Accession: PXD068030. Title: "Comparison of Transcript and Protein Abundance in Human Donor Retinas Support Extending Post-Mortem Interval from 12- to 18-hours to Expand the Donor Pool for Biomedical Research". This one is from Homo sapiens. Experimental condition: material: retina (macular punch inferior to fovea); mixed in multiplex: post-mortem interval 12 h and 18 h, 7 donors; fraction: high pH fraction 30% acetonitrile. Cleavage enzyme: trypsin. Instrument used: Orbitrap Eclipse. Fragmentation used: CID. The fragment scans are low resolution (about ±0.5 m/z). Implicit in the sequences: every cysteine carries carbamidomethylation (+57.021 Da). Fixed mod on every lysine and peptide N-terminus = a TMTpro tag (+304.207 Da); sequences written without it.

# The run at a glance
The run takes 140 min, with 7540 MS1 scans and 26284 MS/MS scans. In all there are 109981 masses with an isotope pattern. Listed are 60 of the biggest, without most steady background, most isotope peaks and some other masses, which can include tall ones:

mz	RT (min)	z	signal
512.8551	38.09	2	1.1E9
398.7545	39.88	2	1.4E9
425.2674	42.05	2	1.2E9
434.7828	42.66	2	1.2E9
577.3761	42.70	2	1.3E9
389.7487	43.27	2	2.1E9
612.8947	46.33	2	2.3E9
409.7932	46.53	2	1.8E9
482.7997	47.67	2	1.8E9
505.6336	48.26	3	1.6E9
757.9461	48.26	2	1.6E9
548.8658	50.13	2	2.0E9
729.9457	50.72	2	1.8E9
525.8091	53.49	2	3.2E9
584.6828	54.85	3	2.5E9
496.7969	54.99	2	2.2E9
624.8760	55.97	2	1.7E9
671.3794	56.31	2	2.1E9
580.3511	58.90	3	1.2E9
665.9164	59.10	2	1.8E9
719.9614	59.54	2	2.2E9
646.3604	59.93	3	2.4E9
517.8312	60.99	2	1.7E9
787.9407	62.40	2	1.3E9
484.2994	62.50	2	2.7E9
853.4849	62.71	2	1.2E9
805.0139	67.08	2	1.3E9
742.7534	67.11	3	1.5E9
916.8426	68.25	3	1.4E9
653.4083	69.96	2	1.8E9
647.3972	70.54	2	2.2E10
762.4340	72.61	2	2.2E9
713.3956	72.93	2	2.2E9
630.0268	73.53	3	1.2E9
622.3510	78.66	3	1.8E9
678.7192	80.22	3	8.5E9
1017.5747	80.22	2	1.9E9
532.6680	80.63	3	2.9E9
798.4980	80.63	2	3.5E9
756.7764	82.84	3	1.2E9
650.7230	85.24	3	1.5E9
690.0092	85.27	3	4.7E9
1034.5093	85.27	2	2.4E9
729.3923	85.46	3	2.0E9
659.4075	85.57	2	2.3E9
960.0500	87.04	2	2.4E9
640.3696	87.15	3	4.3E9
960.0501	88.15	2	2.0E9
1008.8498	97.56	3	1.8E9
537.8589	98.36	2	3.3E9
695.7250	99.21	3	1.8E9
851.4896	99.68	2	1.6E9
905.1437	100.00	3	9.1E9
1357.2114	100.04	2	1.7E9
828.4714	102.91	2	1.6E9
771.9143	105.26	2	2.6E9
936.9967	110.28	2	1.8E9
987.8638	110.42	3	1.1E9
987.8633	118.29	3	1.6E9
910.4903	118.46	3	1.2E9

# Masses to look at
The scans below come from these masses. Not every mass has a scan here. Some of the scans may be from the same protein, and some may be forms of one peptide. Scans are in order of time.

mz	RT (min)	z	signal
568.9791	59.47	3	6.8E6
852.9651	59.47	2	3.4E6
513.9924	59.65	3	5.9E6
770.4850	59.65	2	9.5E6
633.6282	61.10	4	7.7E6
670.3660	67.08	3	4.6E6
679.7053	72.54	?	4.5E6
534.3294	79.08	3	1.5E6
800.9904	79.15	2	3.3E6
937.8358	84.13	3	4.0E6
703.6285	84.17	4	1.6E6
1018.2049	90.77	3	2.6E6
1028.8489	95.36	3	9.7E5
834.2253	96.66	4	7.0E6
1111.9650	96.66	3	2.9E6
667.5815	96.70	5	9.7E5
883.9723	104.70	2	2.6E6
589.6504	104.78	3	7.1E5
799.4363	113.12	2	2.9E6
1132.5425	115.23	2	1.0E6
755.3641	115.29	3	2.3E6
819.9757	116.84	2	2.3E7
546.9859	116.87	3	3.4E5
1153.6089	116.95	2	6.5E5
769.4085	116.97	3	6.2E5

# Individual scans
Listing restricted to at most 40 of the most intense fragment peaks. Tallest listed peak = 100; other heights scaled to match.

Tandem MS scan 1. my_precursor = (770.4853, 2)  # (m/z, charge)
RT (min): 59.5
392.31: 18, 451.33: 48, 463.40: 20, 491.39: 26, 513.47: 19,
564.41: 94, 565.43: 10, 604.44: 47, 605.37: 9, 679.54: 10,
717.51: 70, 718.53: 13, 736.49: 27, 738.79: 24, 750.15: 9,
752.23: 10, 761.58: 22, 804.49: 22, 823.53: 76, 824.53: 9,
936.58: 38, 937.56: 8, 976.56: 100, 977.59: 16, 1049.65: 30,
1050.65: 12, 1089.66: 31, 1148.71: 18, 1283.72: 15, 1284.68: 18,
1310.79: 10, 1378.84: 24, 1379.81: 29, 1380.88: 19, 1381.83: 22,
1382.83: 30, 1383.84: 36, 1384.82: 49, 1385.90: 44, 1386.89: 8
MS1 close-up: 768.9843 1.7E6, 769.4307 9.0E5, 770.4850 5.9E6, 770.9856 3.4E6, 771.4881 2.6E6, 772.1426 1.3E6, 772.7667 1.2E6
Best hit: SVLISGDIK
Confidence: 99%
From: Protein FAM98B (FAM98B, Q52LJ0)
Marked peaks: b1 392.31 | y1 451.33 | a2 463.40 | b2 491.39 | y2 564.41 | y2 isotope 565.43 | b3 604.44 | b3 isotope 605.37 | y3 679.54 | b4 717.51 | b4 isotope 718.53 | y4 736.49 | precursor-H2O++ 761.58 | b5 804.49 | y5 823.53 | y5 isotope 824.53 | y6 936.58 | y6 isotope 937.56 | b7 976.56 | b7 isotope 977.59 | y7 1049.65 | y7 isotope 1050.65 | b8 1089.66 | y8 1148.71

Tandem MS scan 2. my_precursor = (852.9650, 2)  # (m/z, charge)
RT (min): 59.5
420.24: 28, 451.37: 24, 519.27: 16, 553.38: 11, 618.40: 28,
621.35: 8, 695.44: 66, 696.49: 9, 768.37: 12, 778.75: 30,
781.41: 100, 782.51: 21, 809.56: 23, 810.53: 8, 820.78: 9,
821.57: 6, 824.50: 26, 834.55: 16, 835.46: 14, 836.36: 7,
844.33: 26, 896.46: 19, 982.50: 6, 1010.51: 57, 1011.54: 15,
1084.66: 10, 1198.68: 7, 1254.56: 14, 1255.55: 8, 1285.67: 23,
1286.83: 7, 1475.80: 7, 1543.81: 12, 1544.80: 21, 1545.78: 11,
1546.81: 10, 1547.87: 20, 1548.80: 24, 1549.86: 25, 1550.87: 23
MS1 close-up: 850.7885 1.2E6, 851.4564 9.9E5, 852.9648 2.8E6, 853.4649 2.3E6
Best hit: DSNFQNPFK
Confidence: 99%
From: Coiled-coil domain-containing protein 134 (CCDC134, Q9H6E4)
Marked peaks: b1 420.24 | y1 451.37 | b3 621.35 | y3 695.44 | y3 isotope 696.49 | b4 768.37 | y4 809.56 | y4 isotope 810.53 | b5 896.46 | a6 982.50 | b6 1010.51 | b6 isotope 1011.54 | y6 1084.66 | y7 1198.68 | b8 1254.56 | b8 isotope 1255.55 | y8 1285.67 | y8 isotope 1286.83

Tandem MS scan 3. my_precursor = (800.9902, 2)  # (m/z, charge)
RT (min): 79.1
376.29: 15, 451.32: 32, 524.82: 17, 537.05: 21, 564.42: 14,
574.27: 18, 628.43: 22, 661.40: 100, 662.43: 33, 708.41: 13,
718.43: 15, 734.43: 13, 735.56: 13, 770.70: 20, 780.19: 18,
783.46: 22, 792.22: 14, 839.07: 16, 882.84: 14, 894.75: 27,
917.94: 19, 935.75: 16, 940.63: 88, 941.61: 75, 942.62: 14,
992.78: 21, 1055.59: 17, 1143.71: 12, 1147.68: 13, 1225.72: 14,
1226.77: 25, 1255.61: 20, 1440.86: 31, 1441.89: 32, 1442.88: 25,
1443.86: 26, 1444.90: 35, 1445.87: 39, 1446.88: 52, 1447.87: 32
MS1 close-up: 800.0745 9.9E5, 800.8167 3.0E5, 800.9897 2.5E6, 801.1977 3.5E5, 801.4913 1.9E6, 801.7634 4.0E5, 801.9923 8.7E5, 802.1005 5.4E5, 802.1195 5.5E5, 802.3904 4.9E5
Best hit: AGLN[+0.9840]GLQLAVLAR
Confidence: 99%
From: ATPase WRNIP1 (WRNIP1, Q96S55)
Marked peaks: b1 376.29 | b4 661.40 | b4 isotope 662.43 | b5 718.43 | y7 770.70 | precursor-H2O++ 792.22 | y9 940.63 | y10 or b8-NH3 1055.59 | b9 1143.71 | y12 1225.72

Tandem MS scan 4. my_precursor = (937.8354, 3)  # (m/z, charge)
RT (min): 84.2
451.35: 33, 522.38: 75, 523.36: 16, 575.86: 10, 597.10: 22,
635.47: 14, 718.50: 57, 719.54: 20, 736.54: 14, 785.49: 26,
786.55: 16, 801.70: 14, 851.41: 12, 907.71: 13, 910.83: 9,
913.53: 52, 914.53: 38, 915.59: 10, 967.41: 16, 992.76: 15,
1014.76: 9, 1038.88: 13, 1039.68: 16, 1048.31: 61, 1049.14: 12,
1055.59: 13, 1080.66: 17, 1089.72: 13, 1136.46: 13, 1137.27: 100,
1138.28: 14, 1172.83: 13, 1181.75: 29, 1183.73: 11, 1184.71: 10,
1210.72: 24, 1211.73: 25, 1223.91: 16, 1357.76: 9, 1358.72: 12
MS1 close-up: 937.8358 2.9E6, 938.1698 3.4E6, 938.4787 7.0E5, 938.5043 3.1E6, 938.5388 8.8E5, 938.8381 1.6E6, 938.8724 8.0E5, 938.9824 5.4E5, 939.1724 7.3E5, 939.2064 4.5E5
Best hit: GYFIQPTVFGDVQDGM[+15.9949]TIAK
Confidence: 99%
From: Aldehyde dehydrogenase, mitochondrial (ALDH2, P05091)
Marked peaks: y1 451.35 | y2 522.38 | y2 isotope 523.36 | y3 635.47 | y4-H2O 718.50 | y4-H2O isotope 719.54 | y4 736.54 | b4 785.49 | b4 isotope 786.55 | y12++ 801.70 | y13++ 851.41 | b5 913.53 | b5 isotope 914.53 | b16++ 1038.88 | y7 1055.59 | y8 1183.73 | y8 isotope 1184.71 | b8 1210.72 | b9 1357.76

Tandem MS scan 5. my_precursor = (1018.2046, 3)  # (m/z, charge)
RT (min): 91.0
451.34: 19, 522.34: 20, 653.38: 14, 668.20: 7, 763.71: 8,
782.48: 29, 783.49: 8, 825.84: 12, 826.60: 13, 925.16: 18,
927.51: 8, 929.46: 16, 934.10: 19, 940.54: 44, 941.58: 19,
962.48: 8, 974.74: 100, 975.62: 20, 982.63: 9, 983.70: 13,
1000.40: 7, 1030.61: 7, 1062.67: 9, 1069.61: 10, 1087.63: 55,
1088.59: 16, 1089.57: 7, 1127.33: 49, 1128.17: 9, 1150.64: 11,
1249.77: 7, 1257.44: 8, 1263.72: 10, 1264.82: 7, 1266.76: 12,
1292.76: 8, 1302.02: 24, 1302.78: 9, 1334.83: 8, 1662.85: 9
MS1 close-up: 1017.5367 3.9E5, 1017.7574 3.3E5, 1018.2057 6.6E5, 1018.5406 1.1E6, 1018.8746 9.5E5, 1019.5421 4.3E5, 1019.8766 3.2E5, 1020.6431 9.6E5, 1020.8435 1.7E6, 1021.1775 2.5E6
Best hit: QTYSGVPIIAANMDTVGTFEMAK
Confidence: 99%
From: GMP reductase 2 (GMPR2, Q9P2T1)
Marked peaks: y1 451.34 | y2 522.34 | y3 653.38 | y4 782.48 | y4 isotope 783.49 | b13++ 825.84 | b15-H2O++ 925.16 | y5 929.46 | b15++ 934.10 | b6 940.54 | b6 isotope 941.58 | b16-H2O++ 974.74 | b16++ 983.70 | y6 1030.61 | b18++ 1062.67 | y7-H2O 1069.61 | y7 1087.63 | y7 isotope 1088.59 | b19-H2O++ 1127.33 | b8 1150.64 | b9 1263.72 | b9 isotope 1264.82 | b22-H2O++ 1292.76 | b10 1334.83

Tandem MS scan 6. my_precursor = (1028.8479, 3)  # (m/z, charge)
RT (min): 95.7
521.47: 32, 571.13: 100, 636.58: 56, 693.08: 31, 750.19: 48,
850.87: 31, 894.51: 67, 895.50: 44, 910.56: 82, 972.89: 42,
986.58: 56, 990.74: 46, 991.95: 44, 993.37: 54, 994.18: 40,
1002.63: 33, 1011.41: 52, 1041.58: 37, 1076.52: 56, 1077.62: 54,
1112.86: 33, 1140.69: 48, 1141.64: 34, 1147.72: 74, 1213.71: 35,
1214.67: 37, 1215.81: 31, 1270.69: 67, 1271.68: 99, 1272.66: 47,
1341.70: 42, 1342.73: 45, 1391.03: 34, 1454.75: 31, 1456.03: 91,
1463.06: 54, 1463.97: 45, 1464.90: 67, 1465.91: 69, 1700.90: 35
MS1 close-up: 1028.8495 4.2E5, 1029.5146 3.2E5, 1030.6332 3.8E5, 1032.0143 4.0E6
Best hit: AFGAGADFVMLGGMLAGHSESGGELIER isolated at M+1
Confidence: 90%
From: GMP reductase 2 (GMPR2, Q9P2T1)
Marked peaks: y17++ 850.87 | b7 894.51 | b7 isotope 895.50 | y19++ 972.89 | b8 1041.58 | y10 1076.52 | b20++ 1112.86 | b9 1140.69 | b9 isotope 1141.64 | y11 1213.71 | y12 1270.69 | b10 1271.68 | b10 isotope 1272.66 | y13 1341.70 | b26++ 1391.03 | y14 1454.75

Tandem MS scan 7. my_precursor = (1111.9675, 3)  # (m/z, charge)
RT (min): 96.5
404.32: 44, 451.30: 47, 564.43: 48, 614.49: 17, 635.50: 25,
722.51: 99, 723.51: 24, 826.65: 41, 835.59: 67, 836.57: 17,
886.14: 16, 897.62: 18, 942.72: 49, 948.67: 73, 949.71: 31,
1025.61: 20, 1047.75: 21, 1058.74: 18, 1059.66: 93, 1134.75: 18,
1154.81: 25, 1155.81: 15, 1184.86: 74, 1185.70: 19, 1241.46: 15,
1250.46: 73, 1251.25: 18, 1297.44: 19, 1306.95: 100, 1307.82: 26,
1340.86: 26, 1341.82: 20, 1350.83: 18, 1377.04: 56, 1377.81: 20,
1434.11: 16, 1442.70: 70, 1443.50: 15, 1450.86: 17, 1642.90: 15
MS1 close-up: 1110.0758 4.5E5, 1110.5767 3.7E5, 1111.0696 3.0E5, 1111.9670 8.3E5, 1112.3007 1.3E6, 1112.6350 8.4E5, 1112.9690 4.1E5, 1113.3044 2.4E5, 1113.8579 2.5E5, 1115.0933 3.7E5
Best hit: VPILVAQEGESSQQLNDSSVIISALK
Confidence: 99%
From: Prostaglandin E synthase 2 (PTGES2, Q9H7Z7)
Marked peaks: b1 404.32 | y1 451.30 | y2 564.43 | b3 614.49 | y3 635.50 | y4 722.51 | y4 isotope 723.51 | b5 826.65 | y5 835.59 | y5 isotope 836.57 | b14++ 886.14 | b6 897.62 | b15++ 942.72 | y6 948.67 | y6 isotope 949.71 | b7 1025.61 | y7 1047.75 | y8 1134.75 | b8 1154.81 | b8 isotope 1155.81 | b20-H2O++ 1184.86 | b21-H2O++ 1241.46 | b21++ 1250.46 | b22++ 1306.95 | b10 1340.86 | b10 isotope 1341.82 | b24-H2O++ 1377.04 | b25++ 1442.70 | y11 1450.86 | b13 1642.90

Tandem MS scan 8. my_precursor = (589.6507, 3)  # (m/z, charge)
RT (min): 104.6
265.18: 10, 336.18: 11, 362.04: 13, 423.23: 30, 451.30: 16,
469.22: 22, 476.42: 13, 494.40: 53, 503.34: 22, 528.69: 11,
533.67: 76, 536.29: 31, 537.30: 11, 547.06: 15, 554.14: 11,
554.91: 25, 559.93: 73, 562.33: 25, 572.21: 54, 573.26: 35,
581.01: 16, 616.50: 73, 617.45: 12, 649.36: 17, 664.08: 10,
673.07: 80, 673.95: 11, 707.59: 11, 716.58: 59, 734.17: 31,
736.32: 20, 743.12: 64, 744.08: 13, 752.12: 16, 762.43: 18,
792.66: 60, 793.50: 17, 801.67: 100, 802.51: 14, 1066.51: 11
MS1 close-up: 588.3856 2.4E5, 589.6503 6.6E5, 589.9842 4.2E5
Best hit: DMANPTALLLSAVM[+15.9949]
Confidence: 90%
From: Isocitrate dehydrogenase [NAD] subunit alpha, mitochondrial (IDH3A, P50213)
Marked peaks: y2 265.18 | y3 336.18 | y4 423.23 | b7-H2O++ 494.40 | b7++ 503.34 | y5 536.29 | y5 isotope 537.30 | b8++ 559.93 | b9++ 616.50 | y6 649.36 | b10-H2O++ 664.08 | b10++ 673.07 | b11-H2O++ 707.59 | b11++ 716.58 | b4 736.32 | b12-H2O++ 743.12 | b12++ 752.12 | y7 762.43 | b13-H2O++ 792.66 | b13++ 801.67

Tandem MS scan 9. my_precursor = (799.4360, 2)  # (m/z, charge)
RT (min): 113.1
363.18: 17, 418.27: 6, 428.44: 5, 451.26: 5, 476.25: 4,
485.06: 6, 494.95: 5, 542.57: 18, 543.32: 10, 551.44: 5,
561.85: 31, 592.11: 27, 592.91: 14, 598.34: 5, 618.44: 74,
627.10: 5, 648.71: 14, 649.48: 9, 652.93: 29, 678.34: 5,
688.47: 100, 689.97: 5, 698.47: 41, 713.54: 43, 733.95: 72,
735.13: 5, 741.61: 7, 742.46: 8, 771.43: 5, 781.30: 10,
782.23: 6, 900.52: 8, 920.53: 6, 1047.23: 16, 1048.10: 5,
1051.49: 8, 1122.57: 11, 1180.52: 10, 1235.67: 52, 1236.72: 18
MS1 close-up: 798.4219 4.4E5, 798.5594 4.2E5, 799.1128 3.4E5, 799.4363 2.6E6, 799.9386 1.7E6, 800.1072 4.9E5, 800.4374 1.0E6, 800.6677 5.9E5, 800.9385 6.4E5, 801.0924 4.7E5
Best hit: LPLEYMAICAL
Confidence: 85%
From: Sister chromatid cohesion protein PDS5 homolog B (PDS5B, Q9NTI5)
Marked peaks: y3 363.18 | b1 418.27 | y4 476.25 | y6 678.34 | b5 920.53 | b6 1051.49 | b7 1122.57 | y10 1180.52 | b8 1235.67 | b8 isotope 1236.72

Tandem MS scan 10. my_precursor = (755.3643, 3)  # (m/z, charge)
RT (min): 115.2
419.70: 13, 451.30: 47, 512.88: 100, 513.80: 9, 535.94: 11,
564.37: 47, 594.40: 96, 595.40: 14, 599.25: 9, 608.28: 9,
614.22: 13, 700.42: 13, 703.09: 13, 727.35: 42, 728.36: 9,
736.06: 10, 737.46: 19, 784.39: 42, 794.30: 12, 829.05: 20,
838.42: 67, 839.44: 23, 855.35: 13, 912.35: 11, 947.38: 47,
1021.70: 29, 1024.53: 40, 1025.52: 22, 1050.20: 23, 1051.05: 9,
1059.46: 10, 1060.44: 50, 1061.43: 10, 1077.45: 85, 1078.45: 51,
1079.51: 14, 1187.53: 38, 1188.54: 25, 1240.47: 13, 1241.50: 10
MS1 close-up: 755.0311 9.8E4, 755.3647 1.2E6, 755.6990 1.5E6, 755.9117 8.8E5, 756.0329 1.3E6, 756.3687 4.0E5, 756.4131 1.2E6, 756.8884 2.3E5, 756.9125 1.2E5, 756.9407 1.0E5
Best hit: YVEAAWYPWWEQQGF
Confidence: 90%
From: Valine--tRNA ligase (VARS1, P26640)
Marked peaks: b5++ 419.70 | b6++ 512.88 | b7++ 594.40 | y5 608.28 | b9++ 736.06 | y6 794.30 | b10++ 829.05 | b5 838.42 | b5 isotope 839.44 | b13++ 1021.70 | b6 1024.53 | b6 isotope 1025.52 | b14++ 1050.20 | y8-H2O 1059.46 | y8 1077.45 | y8 isotope 1078.45 | b7 1187.53 | b7 isotope 1188.54 | y9 1240.47 | y9 isotope 1241.50

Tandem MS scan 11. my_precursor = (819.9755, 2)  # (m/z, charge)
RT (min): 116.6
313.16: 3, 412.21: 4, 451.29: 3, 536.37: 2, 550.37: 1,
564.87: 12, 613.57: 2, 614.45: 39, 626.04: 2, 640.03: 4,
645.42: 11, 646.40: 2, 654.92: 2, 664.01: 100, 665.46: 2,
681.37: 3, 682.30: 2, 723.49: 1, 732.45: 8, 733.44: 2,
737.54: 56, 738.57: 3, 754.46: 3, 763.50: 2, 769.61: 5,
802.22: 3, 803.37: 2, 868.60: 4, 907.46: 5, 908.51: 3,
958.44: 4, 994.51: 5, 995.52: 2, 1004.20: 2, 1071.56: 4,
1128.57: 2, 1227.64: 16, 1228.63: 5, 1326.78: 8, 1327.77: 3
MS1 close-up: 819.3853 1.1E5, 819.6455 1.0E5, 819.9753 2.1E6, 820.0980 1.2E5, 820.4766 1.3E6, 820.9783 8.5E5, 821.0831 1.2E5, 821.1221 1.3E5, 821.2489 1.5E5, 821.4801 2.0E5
Best hit: NLISPELGVVFF
Confidence: 99%
From: Microtubule-associated protein 1A (MAP1A, P78559)
Marked peaks: y2 313.16 | y3 412.21 | b3 645.42 | b3 isotope 646.40 | y6 681.37 | b4 732.45 | b4 isotope 733.44 | y8 907.46 | y8 isotope 908.51 | b6 958.44 | y9 994.51 | y9 isotope 995.52 | b7 1071.56 | b8 1128.57 | b9 1227.64 | b9 isotope 1228.63 | b10 1326.78 | b10 isotope 1327.77

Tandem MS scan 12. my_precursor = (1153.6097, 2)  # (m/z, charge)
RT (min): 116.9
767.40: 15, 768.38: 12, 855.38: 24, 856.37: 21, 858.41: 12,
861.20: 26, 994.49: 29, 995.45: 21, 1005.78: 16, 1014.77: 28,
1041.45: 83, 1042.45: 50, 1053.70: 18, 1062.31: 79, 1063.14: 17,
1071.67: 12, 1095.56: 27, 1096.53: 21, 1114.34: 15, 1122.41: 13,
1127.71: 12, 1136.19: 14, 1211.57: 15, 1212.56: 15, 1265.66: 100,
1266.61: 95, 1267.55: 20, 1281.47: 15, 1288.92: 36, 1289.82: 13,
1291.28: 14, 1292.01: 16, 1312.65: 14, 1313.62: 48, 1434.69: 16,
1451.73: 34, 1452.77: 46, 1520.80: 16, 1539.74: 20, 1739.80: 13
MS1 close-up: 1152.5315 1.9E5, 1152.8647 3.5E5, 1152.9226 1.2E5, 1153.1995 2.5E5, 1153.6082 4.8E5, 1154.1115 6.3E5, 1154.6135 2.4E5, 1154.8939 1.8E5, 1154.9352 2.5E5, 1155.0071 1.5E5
Best hit: IDYANLTGISVSSLSDSLF
Confidence: 90%
From: Unconventional myosin-Ic (MYO1C, O00159)
Marked peaks: b4 767.40 | y7 768.38 | y8 855.38 | b6 994.49 | b6 isotope 995.45 | y10 1041.45 | y10 isotope 1042.45 | b7 1095.56 | b7 isotope 1096.53 | y12 1211.57 | b9 1265.66 | b9 isotope 1266.61 | y13 1312.65 | b11-NH3 1434.69 | b11 1451.73 | b12-H2O 1520.80 | y15 1539.74

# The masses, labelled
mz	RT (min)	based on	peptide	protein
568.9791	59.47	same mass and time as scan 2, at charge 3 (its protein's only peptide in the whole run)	DSNFQNPFK	CCDC134 (rests on one peptide)
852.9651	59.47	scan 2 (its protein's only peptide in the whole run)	DSNFQNPFK	CCDC134 (rests on one peptide)
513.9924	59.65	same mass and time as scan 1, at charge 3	SVLISGDIK	FAM98B
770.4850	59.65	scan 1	SVLISGDIK	FAM98B
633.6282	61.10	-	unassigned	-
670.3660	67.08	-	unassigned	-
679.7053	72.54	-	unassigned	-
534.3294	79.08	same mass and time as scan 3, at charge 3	AGLN[+0.9840]GLQLAVLAR	WRNIP1
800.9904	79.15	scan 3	AGLN[+0.9840]GLQLAVLAR	WRNIP1
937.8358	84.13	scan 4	GYFIQPTVFGDVQDGM[+15.9949]TIAK	ALDH2
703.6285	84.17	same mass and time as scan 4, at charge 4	GYFIQPTVFGDVQDGM[+15.9949]TIAK	ALDH2
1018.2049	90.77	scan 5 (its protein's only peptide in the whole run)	QTYSGVPIIAANMDTVGTFEMAK	GMPR2 (rests on one peptide)
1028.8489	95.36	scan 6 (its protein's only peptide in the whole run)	AFGAGADFVMLGGMLAGHSESGGELIER isolated at M+1	GMPR2 (rests on one peptide)
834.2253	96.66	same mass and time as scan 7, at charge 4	VPILVAQEGESSQQLNDSSVIISALK	PTGES2
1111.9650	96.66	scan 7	VPILVAQEGESSQQLNDSSVIISALK	PTGES2
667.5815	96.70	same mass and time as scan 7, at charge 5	VPILVAQEGESSQQLNDSSVIISALK	PTGES2
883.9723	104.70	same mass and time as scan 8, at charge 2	DMANPTALLLSAVM[+15.9949]	IDH3A
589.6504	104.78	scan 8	DMANPTALLLSAVM[+15.9949]	IDH3A
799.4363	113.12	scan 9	LPLEYMAICAL	PDS5B
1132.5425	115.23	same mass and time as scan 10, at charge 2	YVEAAWYPWWEQQGF	VARS1
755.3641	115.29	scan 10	YVEAAWYPWWEQQGF	VARS1
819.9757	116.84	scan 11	NLISPELGVVFF	MAP1A
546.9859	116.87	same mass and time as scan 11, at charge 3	NLISPELGVVFF	MAP1A
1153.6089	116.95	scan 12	IDYANLTGISVSSLSDSLF	MYO1C
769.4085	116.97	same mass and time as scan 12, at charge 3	IDYANLTGISVSSLSDSLF	MYO1C

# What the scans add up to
- Scans 5 and 6: 2 peptides of GMP reductase 2 (GMPR2, Q9P2T1). These scans cover residues 43-65 and 231-258 of its 348 residues.